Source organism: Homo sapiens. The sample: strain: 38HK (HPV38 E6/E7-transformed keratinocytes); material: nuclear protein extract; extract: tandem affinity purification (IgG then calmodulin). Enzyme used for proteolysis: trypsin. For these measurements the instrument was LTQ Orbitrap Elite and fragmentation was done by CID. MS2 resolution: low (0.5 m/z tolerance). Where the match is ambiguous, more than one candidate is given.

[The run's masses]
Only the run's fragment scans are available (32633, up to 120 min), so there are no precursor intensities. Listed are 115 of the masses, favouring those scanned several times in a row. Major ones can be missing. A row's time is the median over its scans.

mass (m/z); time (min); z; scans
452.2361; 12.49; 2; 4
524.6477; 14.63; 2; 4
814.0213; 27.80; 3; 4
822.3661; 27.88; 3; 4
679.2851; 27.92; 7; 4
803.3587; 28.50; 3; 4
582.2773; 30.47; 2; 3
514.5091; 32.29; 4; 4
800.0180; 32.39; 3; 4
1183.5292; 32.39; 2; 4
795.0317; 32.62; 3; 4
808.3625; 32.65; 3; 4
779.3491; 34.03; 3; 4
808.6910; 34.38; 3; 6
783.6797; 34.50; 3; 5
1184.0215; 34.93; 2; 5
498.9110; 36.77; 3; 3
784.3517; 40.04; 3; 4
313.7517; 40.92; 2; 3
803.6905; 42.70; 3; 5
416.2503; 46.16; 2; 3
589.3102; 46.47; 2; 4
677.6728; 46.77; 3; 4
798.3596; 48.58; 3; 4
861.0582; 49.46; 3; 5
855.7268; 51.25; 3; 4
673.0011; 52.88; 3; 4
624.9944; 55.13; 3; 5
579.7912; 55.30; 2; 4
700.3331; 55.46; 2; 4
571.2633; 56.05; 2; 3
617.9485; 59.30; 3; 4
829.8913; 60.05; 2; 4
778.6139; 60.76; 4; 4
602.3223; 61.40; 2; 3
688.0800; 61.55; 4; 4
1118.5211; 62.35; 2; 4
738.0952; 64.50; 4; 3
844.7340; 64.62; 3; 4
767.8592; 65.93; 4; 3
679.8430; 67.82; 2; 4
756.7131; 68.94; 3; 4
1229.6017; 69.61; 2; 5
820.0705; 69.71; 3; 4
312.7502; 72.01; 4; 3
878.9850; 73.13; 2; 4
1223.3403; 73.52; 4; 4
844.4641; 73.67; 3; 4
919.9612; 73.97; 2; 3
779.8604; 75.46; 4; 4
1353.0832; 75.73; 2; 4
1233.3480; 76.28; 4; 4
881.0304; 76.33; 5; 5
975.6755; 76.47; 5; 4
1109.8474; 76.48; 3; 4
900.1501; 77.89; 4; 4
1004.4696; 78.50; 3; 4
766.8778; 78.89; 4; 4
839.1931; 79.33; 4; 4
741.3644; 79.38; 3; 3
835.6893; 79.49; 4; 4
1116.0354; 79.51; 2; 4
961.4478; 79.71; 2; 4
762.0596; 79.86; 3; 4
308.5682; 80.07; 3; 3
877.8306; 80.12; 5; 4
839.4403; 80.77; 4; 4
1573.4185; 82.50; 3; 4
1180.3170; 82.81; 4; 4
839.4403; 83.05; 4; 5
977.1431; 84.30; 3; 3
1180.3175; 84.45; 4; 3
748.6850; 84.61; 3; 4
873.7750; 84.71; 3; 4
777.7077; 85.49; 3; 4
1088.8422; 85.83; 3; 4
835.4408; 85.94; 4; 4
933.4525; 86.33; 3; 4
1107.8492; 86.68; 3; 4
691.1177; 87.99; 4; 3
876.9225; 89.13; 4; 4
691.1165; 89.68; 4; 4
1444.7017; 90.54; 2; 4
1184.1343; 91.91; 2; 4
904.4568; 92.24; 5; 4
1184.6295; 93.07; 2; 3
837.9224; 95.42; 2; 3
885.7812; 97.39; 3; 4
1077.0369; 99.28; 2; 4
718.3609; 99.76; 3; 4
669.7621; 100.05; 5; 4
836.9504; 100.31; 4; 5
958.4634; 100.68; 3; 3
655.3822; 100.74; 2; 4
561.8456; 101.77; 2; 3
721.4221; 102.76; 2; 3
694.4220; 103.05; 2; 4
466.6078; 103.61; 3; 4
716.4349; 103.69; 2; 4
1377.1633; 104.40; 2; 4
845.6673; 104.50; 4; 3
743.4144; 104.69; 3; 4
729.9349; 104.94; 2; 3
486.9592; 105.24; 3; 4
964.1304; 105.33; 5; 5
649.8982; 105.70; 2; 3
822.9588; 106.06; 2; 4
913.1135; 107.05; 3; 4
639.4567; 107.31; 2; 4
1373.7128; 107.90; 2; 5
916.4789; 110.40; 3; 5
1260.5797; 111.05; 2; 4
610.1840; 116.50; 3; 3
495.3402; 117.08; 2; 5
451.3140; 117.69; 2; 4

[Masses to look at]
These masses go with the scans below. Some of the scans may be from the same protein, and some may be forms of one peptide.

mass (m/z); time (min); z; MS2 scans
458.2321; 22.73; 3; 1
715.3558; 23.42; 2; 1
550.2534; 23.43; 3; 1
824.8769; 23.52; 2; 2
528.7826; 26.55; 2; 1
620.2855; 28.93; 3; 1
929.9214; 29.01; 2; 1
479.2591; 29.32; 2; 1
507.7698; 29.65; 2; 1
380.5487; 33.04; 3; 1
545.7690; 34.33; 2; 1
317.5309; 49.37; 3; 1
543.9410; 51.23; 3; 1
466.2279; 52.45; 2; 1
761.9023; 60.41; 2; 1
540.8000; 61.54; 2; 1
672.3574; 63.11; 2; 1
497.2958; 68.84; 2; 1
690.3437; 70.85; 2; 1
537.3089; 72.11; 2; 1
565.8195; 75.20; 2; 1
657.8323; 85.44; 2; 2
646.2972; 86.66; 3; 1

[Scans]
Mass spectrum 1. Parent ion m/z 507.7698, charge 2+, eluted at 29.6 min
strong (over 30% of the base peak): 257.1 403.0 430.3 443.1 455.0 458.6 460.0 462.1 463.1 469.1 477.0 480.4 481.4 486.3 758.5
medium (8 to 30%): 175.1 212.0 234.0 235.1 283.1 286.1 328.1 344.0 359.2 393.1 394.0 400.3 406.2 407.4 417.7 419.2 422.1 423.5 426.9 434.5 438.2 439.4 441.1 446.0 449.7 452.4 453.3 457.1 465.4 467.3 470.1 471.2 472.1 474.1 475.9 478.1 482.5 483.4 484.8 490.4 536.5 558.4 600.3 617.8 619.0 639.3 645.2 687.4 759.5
Fragment annotation:
y7+: 758.5
b2+: 257.1
y4+: 430.3
y6+: 687.4
y7+ isotope: 759.5
y1+: 175.1
b4+: 457.1
b3+: 328.1
y3+: 359.2
y5+: 558.4
b6-NH3+: 639.3
Top candidate: (+57.02)-AQAEQAALR
Match probability: 45%
Competing matches: none of these - 55%
Source protein: Plectin (PLEC, Q15149), if the peptide is right

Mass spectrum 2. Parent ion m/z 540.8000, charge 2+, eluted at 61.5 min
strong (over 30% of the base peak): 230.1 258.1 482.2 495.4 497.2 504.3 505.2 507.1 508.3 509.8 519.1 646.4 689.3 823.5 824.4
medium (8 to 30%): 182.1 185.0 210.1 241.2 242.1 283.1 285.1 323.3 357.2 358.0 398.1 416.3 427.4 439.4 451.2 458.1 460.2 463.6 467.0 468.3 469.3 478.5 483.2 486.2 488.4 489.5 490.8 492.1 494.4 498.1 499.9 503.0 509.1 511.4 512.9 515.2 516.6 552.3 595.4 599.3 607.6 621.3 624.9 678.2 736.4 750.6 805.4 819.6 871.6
Fragment annotation: no assignments
Top candidate: none found

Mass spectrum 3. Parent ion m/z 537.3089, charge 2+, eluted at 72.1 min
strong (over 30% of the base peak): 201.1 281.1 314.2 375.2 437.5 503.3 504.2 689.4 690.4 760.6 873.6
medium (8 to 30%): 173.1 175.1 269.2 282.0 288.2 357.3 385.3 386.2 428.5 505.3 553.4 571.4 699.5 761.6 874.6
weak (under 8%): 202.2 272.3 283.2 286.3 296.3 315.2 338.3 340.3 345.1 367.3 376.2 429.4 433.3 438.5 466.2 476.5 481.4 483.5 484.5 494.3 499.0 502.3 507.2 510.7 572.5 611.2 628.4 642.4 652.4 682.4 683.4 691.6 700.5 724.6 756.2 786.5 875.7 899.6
Fragment annotation:
y7++: 437.5
y5+: 689.4
y4+: 503.3
b3+: 314.2
y6+: 760.6
y3+: 375.2
y7+: 873.6
b2+: 201.1
y5+ isotope: 690.4
a2+: 173.1
b4+: 385.3
y6+ isotope: 761.6
y7+ isotope: 874.6
y1+: 175.1
b6+: 699.5
y2+: 288.2
b5+: 571.4
b4+ isotope: 386.2
b5-H2O+: 553.4
y7-H2O++: 428.5
y3-H2O+ or a4+: 357.3
b4-H2O+: 367.3
b6-NH3+: 682.4
b7+: 786.5
y3+ isotope: 376.2
b6+ isotope: 700.5
b8+: 899.6
b3-H2O+: 296.3
b5+ isotope: 572.5
b6-NH3+ isotope: 683.4
a3+: 286.3
Top candidate: SLLAWQSLR
Match probability: 99%
Source protein: Plectin (PLEC, Q15149)

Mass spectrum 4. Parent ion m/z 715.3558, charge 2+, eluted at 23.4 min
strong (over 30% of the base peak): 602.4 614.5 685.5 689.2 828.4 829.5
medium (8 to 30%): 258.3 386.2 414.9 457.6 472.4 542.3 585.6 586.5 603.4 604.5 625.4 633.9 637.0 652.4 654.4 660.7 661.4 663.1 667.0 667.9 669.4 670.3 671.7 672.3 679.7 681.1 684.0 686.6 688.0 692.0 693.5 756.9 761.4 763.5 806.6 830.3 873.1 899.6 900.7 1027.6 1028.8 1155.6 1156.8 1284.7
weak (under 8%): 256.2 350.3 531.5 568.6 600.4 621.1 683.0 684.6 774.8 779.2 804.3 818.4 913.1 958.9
Fragment annotation:
b7+: 828.4
y5+: 602.4
b7+ isotope: 829.5
a6+: 685.5
b5+: 614.5
b8+: 899.6
y5+ isotope: 603.4
y2-NH3+: 258.3
b10+: 1155.6
b9+: 1027.6
b7++: 414.9
b10+ isotope: 1156.8
b3+: 472.4
b8+ isotope: 900.7
y6-H2O++: 350.3
y4+: 531.5
Top candidate: (+57.02)-REEAAVDAQQQK
Match probability: 35%
Competing matches: REE(+57.02)AAVDAQQQK - 15%; RE(+57.02)EAAVDAQQQK - 15%; none of these - 35%
Same sequence; the site is what is uncertain.
Source protein: Plectin (PLEC, Q15149), if the peptide is right

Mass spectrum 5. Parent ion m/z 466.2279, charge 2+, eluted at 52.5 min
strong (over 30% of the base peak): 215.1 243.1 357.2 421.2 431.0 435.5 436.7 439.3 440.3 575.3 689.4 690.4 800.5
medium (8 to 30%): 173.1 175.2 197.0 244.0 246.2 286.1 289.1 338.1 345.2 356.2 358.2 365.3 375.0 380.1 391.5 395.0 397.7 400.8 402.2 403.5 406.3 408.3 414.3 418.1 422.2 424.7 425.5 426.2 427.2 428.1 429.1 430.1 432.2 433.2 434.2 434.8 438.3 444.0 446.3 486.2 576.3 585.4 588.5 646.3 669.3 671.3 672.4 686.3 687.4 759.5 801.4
Fragment annotation:
b3+: 357.2
y5+: 575.3
b1+: 173.1
y2+: 246.2
y4+: 446.3
y6+: 646.3
b2+: 286.1
y7+: 759.5
y1+: 175.2
b4+: 486.2
b3+ isotope: 358.2
b6+: 686.3
Top candidate: (+43.01)-ELAEEAAR
Match probability: 85%
Competing matches: none of these - 15%
Source protein: Plectin (PLEC, Q15149)

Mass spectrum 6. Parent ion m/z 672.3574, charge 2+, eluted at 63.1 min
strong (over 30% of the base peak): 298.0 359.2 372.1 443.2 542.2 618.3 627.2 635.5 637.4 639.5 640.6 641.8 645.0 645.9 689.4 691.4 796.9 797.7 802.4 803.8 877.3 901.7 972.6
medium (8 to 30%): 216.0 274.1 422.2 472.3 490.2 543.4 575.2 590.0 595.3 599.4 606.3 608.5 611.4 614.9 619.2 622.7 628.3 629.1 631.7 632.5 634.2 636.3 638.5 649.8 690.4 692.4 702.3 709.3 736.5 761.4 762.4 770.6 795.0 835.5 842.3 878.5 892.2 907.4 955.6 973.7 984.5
Fragment annotation:
b4+: 542.2
y9+: 972.6
y5+: 618.3
y6+: 689.4
b2+: 372.1
y7+: 802.4
b3+: 443.2
y2+: 274.1
y9+ isotope: 973.7
y4+: 490.2
y5+ isotope: 619.2
y6+ isotope: 690.4
b4+ isotope: 543.4
b6-NH3+: 709.3
Top candidate: (+57.02)-WQAVLAQTDVR
Match probability: 70%
Competing matches: none of these - 30%
Source protein: Plectin (PLEC, Q15149), if the peptide is right

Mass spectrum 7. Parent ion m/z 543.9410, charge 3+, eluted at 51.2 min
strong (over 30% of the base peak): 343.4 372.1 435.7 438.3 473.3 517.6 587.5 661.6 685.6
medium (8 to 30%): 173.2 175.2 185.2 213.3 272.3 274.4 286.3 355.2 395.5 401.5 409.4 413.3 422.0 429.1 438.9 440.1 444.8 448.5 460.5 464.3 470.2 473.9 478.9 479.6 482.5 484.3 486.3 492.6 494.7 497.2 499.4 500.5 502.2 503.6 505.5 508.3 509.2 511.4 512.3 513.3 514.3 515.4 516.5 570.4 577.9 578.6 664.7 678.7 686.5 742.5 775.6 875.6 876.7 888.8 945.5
Fragment annotation:
y7++: 343.4
b9++: 473.3
y8++: 372.1
b8-H2O++: 435.7
y7+: 685.6
b8++: 444.8
y8+: 742.5
y5-NH3+: 514.3
y10++: 478.9
b9+: 945.5
y1+: 175.2
b7+: 775.6
y2+: 274.4
Top candidate: EQTVSETLGPGGEAVR
Match probability: 99%
Source protein: Protein FAM83H (FAM83H, Q6ZRV2)

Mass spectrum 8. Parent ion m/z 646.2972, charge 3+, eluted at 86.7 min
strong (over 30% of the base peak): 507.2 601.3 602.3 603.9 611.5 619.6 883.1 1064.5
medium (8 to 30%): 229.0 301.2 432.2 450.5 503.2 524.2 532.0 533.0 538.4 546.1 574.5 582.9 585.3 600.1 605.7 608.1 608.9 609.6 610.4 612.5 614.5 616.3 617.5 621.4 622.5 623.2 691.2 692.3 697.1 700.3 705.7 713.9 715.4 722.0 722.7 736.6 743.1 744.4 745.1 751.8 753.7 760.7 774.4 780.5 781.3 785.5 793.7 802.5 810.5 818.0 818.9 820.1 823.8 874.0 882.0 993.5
Fragment annotation:
y15++: 883.1
y4+: 507.2
b10++: 601.3
y14++: 818.9
b14++: 818.0
b13++ or y13-H2O++: 744.4
y13++: 753.7
b2+: 301.2
b4+: 503.2
b15++: 882.0
b3+ or y3-H2O+: 432.2
Top candidate: (+43.01)-EQMAQQLAEETQGFQR
Match probability: 90%
Source protein: Plectin (PLEC, Q15149)

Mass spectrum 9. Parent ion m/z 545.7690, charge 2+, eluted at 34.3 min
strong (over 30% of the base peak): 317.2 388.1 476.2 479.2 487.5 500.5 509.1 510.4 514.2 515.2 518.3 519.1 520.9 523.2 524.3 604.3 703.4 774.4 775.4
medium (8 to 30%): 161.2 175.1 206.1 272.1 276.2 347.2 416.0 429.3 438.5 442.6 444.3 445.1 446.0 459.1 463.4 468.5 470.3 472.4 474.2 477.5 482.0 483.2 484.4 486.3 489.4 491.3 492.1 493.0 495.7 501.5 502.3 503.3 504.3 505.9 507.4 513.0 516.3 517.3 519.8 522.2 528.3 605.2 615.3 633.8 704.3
Fragment annotation:
b2+: 317.2
y7+: 774.4
y5+: 604.3
b3+: 388.1
y6+: 703.4
y7+ isotope: 775.4
y4+: 476.2
y1+: 175.1
y5+ isotope: 605.2
y3+: 347.2
a1+: 161.2
b5+: 615.3
y6+ isotope: 704.3
y2+: 276.2
Top candidate: (+57.02)-MQAVQEATR
Match probability: 65%
Competing matches: M(+57.02)QAVQEATR - 10%; none of these - 25%
Same sequence; the site is what is uncertain.
Source protein: Plectin (PLEC, Q15149), if the peptide is right

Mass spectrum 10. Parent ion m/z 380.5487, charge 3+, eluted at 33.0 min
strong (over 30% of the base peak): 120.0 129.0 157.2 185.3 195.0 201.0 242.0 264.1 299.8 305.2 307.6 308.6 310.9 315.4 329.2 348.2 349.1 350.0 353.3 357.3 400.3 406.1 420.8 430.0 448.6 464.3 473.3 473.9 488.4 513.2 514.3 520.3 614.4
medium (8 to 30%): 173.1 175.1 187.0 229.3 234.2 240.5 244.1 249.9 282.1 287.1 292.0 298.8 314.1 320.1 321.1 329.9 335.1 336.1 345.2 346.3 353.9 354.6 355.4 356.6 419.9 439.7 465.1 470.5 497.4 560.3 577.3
Fragment annotation:
y7++: 430.0
b2+: 195.0
y8++: 473.3
b5++ or b3-H2O+: 264.1
y4+: 513.2
y3+: 400.3
y5++: 307.6
y5+: 614.4
Imm-F: 120.0
b8++: 448.6
y7+++: 287.1
b9++: 497.4
b3+: 282.1
y2+: 244.1
b6++: 314.1
Top candidate: GHSPFTLRPK
Match probability: 99%
Source protein: Ankyrin repeat domain-containing protein SOWAHC (SOWAHC, Q53LP3)

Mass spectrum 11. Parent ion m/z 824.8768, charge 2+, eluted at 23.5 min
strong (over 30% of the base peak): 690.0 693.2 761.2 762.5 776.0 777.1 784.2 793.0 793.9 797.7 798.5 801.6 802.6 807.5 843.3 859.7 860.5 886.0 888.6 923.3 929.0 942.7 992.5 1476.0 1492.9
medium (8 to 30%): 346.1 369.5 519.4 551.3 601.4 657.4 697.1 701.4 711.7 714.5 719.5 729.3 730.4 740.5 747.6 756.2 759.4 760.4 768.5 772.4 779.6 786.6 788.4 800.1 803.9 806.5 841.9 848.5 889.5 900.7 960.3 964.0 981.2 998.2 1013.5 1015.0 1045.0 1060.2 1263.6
Fragment annotation:
b8+: 801.6
b9+: 888.6
y17+: 1492.9
y12+: 992.5
y10+: 848.5
b6+: 657.4
b7+: 714.5
b9+ isotope: 889.5
Top candidate: RSVC(+57.02)PGGSSPGSSSGGGR
Match probability: 90%
Source protein: Ankyrin repeat domain-containing protein SOWAHC (SOWAHC, Q53LP3)

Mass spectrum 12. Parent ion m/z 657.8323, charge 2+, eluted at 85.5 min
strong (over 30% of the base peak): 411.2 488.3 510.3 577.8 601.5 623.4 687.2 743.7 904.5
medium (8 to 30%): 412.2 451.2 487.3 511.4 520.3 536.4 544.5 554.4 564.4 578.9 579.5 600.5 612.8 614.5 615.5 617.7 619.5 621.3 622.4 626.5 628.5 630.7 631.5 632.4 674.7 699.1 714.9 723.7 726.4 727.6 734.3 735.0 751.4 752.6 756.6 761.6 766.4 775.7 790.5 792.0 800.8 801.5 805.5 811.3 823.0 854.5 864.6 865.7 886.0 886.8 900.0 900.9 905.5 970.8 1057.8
Fragment annotation:
y3+: 411.2
b7+: 904.5
y5+: 623.4
y4+: 510.3
b6+: 805.5
b7+ isotope: 905.5
y6+: 751.4
y3+ isotope: 412.2
b4+: 564.4
y7+: 864.6
b3+: 451.2
Top candidate: (+43.01)-DYELQLVTYK
Match probability: 85%
Competing matches: none of these - 15%
Source protein: Plectin (PLEC, Q15149)

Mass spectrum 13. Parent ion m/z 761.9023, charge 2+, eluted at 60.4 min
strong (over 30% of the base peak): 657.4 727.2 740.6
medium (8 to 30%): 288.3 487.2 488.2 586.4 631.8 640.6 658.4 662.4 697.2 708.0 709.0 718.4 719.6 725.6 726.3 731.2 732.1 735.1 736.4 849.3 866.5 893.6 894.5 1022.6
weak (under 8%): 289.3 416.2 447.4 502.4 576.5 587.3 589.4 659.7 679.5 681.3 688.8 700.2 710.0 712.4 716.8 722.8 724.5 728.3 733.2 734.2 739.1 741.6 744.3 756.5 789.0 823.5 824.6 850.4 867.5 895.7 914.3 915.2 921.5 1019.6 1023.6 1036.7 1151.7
Fragment annotation:
y6+: 657.4
y8+: 893.6
y4+: 487.2
y6+ isotope: 658.4
y5+: 586.4
b7+: 866.5
y12++: 697.2
y2+: 288.3
y9+: 1022.6
y4+ isotope: 488.2
y11++: 640.6
y8+ isotope: 894.5
y5+ isotope: 587.3
y3+: 416.2
b7+ isotope: 867.5
y10+: 1151.7
y8++: 447.4
b9-NH3+: 1019.6
y10++: 576.5
y7+: 756.5
y9+ isotope: 1023.6
Top candidate: (+43.01)-SLQEEHVAVAQLR
Match probability: 75%
Competing matches: none of these - 25%
Source protein: Plectin (PLEC, Q15149), if the peptide is right

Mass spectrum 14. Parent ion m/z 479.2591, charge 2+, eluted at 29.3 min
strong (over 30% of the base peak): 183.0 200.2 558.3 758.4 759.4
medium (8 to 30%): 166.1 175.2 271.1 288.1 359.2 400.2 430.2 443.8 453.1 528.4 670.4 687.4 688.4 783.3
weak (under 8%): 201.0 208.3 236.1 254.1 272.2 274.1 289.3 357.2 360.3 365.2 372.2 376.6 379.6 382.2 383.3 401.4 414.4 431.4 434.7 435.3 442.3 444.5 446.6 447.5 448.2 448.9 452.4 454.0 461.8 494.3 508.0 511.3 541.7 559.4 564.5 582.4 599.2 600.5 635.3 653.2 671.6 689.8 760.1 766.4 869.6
Fragment annotation:
y7+: 758.4
b2+: 200.2
y7+ isotope: 759.4
y5+: 558.3
b2-NH3+: 183.0
y4+: 430.2
y3+: 359.2
b3+: 271.1
y6+: 687.4
y2+: 288.1
y1+: 175.2
b4+: 400.2
b7+: 670.4
b8+: 783.3
y8++: 443.8
y5+ isotope: 559.4
b6+: 599.2
a4+: 372.2
b3-NH3+: 254.1
y3+ isotope: 360.3
b4+ isotope: 401.4
b4-H2O+: 382.2
b8-NH3+: 766.4
b7+ isotope: 671.6
Top candidate: AQAEQAALR
Match probability: 99%
Source protein: Plectin (PLEC, Q15149)

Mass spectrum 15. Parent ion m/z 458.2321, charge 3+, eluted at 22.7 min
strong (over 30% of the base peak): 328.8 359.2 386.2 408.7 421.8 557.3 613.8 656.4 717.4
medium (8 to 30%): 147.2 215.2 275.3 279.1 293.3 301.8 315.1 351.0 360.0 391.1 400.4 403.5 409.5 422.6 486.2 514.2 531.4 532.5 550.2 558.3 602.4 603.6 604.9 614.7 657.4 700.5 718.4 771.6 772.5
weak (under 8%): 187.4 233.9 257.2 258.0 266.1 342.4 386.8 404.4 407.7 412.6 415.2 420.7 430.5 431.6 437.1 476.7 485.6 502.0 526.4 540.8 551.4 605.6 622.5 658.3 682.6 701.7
Fragment annotation:
b5+: 557.3
b6++: 328.8
b8++: 421.8
y6+: 717.4
y6++: 359.2
y7++: 408.7
b6+: 656.4
b7++: 386.2
b11++: 613.8
y4+: 531.4
b5+ isotope: 558.3
b11-H2O++: 604.9
y5+: 602.4
b10++: 550.2
y6+ isotope: 718.4
y1+: 147.2
y5++: 301.8
b4+ or b9++: 486.2
y4+ isotope: 532.5
b5++: 279.1
y2+: 275.3
b6+ isotope: 657.4
y5+ isotope: 603.6
y2-H2O+: 257.2
b3+: 415.2
Top candidate: REEAAVDAQQQK
Match probability: 99%
Source protein: Plectin (PLEC, Q15149)

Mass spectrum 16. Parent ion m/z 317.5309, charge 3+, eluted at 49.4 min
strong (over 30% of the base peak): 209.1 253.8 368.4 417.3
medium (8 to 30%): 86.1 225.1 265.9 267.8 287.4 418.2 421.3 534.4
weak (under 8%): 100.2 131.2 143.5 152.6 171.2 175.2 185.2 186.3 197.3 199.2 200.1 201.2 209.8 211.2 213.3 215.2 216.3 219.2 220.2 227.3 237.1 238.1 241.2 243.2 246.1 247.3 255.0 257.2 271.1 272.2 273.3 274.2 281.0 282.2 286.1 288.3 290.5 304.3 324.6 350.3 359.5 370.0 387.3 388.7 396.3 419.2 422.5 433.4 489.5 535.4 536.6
Fragment annotation:
y3+: 417.3
y3++: 209.1
b5++: 267.8
b4+: 421.3
y3+ isotope: 418.2
Imm-L/I: 86.1
b5+: 534.4
y4++: 265.9
b5+ isotope: 535.4
y1+: 175.2
b4++: 211.2
y2+: 304.3
Top candidate: LHVAILER
Match probability: 98%
Source protein: Plectin (PLEC, Q15149)

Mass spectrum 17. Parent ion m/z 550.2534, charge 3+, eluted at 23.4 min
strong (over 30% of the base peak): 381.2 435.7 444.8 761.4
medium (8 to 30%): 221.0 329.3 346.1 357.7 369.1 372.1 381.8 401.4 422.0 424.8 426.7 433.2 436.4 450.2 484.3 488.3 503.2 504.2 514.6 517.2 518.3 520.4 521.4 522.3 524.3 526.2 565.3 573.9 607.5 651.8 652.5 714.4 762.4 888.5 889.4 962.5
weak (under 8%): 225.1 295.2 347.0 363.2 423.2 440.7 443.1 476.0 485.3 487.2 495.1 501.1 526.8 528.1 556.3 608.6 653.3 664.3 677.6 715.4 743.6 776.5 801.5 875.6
The same neutral mass as scan 11, in a different charge state and at about the same time. Shared peaks include that scan's b7+, b8+ and b9+.
Fragment annotation:
y9++: 381.2
b9-H2O++: 435.7
b9++: 444.8
y9+: 761.4
b4+: 503.2
y10++: 424.8
b14++: 652.5
y6+: 520.4
b9+: 888.5
y9+ isotope: 762.4
b7++: 357.7
b7+: 714.4
b10-H2O++: 484.3
y14++: 573.9
y4+: 346.1
b8++: 401.4
y7+: 607.5
b9+ isotope: 889.4
b6++ or y4-NH3+: 329.3
y5+: 433.2
b8+: 801.5
y8+: 664.3
b7+ isotope: 715.4
Top candidate: RSVC(+57.02)PGGSSPGSSSGGGR
Match probability: 99%
Source protein: Ankyrin repeat domain-containing protein SOWAHC (SOWAHC, Q53LP3)

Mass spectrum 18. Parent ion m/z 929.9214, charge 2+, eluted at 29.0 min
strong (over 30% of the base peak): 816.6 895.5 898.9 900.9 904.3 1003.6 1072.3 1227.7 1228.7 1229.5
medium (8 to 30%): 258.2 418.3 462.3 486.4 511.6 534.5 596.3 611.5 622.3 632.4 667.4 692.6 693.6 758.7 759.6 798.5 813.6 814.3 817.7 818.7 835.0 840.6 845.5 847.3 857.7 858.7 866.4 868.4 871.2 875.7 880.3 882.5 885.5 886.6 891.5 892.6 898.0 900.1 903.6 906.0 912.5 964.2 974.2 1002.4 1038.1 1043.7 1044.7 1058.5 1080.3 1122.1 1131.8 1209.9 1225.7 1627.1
Fragment annotation:
y13+: 1227.7
y8+: 816.6
y13+ isotope: 1228.7
y4+: 462.3
b6+: 632.4
y8+ isotope: 817.7
y10+: 1002.4
y7+: 759.6
b2+: 258.2
b11+: 1043.7
y8-H2O+: 798.5
Top candidate: KEEASSPGAGEGPAEEGTR
Match probability: 90%
Source protein: Protein FAM83H (FAM83H, Q6ZRV2)

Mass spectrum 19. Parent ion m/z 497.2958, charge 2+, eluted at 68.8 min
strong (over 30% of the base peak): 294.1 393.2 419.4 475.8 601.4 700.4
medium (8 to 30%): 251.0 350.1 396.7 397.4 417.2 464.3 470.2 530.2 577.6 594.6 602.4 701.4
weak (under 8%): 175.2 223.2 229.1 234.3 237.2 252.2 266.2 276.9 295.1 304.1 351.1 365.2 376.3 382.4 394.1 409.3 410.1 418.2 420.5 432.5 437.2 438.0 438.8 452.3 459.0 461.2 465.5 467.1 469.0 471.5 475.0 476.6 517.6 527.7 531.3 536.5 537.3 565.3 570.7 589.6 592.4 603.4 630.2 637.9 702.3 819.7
Compared with scan 16, this peptide measures about 43.01 Da heavier. Recurring here: scan 16's y1+, y2+ and y3+. Moved by the same mass: scan 16's b4+ to 464.3.
Fragment annotation:
y7++: 419.4
y5+: 601.4
y6+: 700.4
b2+: 294.1
b3+: 393.2
y5+ isotope: 602.4
y4+: 530.2
y6+ isotope: 701.4
y3+: 417.2
b4+: 464.3
y1+: 175.2
y4+ isotope: 531.3
b3+ isotope: 394.1
a3+: 365.2
y2+: 304.1
y3+ isotope: 418.2
Top candidate: (+43.01)-LHVAILER
Match probability: 85%
Competing matches: none of these - 15%
Source protein: Plectin (PLEC, Q15149)

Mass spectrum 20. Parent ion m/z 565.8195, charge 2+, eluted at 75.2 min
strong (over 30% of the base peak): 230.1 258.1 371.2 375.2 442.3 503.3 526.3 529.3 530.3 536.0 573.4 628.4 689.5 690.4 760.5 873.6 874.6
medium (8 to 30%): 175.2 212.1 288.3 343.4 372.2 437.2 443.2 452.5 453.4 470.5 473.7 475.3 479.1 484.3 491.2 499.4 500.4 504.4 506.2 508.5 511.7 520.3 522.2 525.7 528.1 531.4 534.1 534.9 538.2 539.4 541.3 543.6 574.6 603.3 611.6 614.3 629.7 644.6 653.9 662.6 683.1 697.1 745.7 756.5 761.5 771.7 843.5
Relative to scan 3, this peptide measures about 57.02 Da heavier. Recurring here: scan 3's y1+, y2+, y3+, y4+, y5+, y6+ and y7+. Shifted by that mass: that scan's b2+ to 258.1, b3+ to 371.2, b4+ to 442.3, b5+ to 628.4, b6+ to 756.5.
Fragment annotation:
y7+: 873.6
b4+: 442.3
b2+: 258.1
y5+: 689.5
y6+: 760.5
a2+: 230.1
y3+: 375.2
b3+: 371.2
y7+ isotope: 874.6
y4+: 503.3
y5+ isotope: 690.4
b5+: 628.4
y2+: 288.3
y6+ isotope: 761.5
b6+: 756.5
b4+ isotope: 443.2
y4+ isotope: 504.4
y1+: 175.2
b3+ isotope: 372.2
b7+: 843.5
Top candidate: (+57.02)-SLLAWQSLR
Match probability: 65%
Competing matches: none of these - 35%
Source protein: Plectin (PLEC, Q15149), if the peptide is right

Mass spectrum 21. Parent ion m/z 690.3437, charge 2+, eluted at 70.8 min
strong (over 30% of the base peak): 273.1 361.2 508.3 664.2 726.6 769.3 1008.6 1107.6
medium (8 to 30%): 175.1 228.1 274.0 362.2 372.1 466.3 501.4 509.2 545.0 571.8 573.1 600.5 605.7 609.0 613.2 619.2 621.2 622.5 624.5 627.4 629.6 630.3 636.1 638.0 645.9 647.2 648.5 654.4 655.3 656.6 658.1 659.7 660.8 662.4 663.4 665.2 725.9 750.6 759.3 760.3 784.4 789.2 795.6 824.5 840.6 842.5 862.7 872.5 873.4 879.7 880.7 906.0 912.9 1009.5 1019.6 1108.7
Fragment annotation:
y3+: 361.2
y4+: 508.3
y9+: 1107.6
b2+: 273.1
y8+: 1008.6
y9+ isotope: 1108.7
b7+: 872.5
b8+: 1019.6
b3+: 372.1
y7+: 879.7
y6+: 750.6
b5+: 630.3
y8+ isotope: 1009.5
b6+: 759.3
y1+: 175.1
b4+: 501.4
b7+ isotope: 873.4
y7+ isotope: 880.7
y3+ isotope: 362.2
b6+ isotope: 760.3
b5-NH3+: 613.2
y4+ isotope: 509.2
Top candidate: (+57.02)-SQVEEELFSVR
Match probability: 75%
Competing matches: none of these - 25%
Source protein: Plectin (PLEC, Q15149), if the peptide is right

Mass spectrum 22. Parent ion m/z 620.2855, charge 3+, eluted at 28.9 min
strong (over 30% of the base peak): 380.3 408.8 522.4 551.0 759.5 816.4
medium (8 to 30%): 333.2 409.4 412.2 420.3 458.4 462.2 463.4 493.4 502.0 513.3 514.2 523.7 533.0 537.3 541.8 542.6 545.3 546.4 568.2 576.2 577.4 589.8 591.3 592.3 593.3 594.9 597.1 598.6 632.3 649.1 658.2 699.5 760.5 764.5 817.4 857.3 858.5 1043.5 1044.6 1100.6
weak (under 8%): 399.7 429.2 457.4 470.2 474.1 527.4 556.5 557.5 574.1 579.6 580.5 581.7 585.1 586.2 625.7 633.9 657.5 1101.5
Same neutral mass as scan 18, at another charge and at about the same time. The peaks in common include that scan's b6+, b11+, y4+, y7+ and y8+.
Fragment annotation:
b12++: 551.0
b11++: 522.4
y7++: 380.3
y7+: 759.5
y8++: 408.8
y8+: 816.4
b12-H2O++: 541.8
y5+: 591.3
y4+: 462.2
y10++: 502.0
y7+ isotope: 760.5
y3+: 333.2
b6+: 632.3
b12+: 1100.6
y8+ isotope: 817.4
b11+: 1043.5
b15++: 699.5
b5+: 545.3
b9-H2O++: 420.3
b11-H2O++: 513.3
y5+ isotope: 592.3
b11+ isotope: 1044.6
y11++: 537.3
b9++: 429.2
b12+ isotope: 1101.5
b5-H2O+: 527.4
Top candidate: KEEASSPGAGEGPAEEGTR
Match probability: 99%
Source protein: Protein FAM83H (FAM83H, Q6ZRV2)

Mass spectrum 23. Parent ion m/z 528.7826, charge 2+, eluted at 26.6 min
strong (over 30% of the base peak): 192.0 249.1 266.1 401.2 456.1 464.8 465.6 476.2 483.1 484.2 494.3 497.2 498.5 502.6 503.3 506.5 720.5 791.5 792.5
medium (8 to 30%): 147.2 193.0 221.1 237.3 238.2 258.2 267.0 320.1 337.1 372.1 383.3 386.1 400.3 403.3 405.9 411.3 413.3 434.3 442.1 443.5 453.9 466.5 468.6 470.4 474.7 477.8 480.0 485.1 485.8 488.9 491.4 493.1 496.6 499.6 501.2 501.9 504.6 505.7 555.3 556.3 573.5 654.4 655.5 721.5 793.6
Fragment annotation:
y7+: 791.5
y8++: 464.8
b2+: 266.1
y6+: 720.5
y4+: 502.6
y7+ isotope: 792.5
y6+ isotope: 721.5
y5+: 573.5
b3+: 337.1
b6+: 654.4
b5+: 555.3
y2-NH3+: 258.2
y3+: 403.3
b6+ isotope: 655.5
a2+: 238.2
y1+: 147.2
Top candidate: (+57.02)-AHAFAVQQK
Match probability: 65%
Competing matches: AH(+57.02)AFAVQQK - 5%; none of these - 30%
Same sequence; the site is what is uncertain.
Source protein: Plectin (PLEC, Q15149), if the peptide is right

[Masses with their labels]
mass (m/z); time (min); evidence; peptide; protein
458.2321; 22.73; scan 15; REEAAVDAQQQK; PLEC
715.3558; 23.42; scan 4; (+57.02)-REEAAVDAQQQK (only a guess); PLEC, if the peptide is right
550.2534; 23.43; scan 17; RSVC(+57.02)PGGSSPGSSSGGGR; SOWAHC
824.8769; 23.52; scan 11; RSVC(+57.02)PGGSSPGSSSGGGR; SOWAHC
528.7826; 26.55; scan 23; (+57.02)-AHAFAVQQK (uncertain); PLEC, if the peptide is right
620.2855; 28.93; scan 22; KEEASSPGAGEGPAEEGTR; FAM83H
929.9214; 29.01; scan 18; KEEASSPGAGEGPAEEGTR; FAM83H
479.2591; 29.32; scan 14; AQAEQAALR; PLEC
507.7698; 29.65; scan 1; (+57.02)-AQAEQAALR (only a guess); PLEC, if the peptide is right
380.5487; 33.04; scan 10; GHSPFTLRPK; SOWAHC
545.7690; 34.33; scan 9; (+57.02)-MQAVQEATR (uncertain); PLEC, if the peptide is right
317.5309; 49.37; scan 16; LHVAILER; PLEC
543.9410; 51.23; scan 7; EQTVSETLGPGGEAVR; FAM83H
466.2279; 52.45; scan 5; (+43.01)-ELAEEAAR; PLEC
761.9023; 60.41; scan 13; (+43.01)-SLQEEHVAVAQLR (uncertain); PLEC, if the peptide is right
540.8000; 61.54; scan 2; unassigned; -
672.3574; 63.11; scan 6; (+57.02)-WQAVLAQTDVR (uncertain); PLEC, if the peptide is right
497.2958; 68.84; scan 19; (+43.01)-LHVAILER; PLEC
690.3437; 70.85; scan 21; (+57.02)-SQVEEELFSVR (uncertain); PLEC, if the peptide is right
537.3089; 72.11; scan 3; SLLAWQSLR; PLEC
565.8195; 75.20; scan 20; (+57.02)-SLLAWQSLR (uncertain); PLEC, if the peptide is right
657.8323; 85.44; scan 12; (+43.01)-DYELQLVTYK; PLEC
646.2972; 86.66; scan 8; (+43.01)-EQMAQQLAEETQGFQR; PLEC

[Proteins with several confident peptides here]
- Scans 3, 5, 8, 12, 14, 15, 16 and 19: 7 peptides of Plectin (PLEC, Q15149). These scans cover residues 510-517, 1029-1037, 1418-1427, 1541-1552, 1935-1942, 2287-2295 and 2488-2503 of its 4684 residues. Scans 1, 4, 6, 9, 13, 20, 21 and 23 may belong here too.
- Scans 7, 18 and 22: 2 peptides of Protein FAM83H (FAM83H, Q6ZRV2). These scans cover residues 712-727 and 1142-1160 of its 1179 residues.
- Scans 10, 11 and 17: 2 peptides of Ankyrin repeat domain-containing protein SOWAHC (SOWAHC, Q53LP3). These scans cover residues 218-235 and 511-520 of its 525 residues.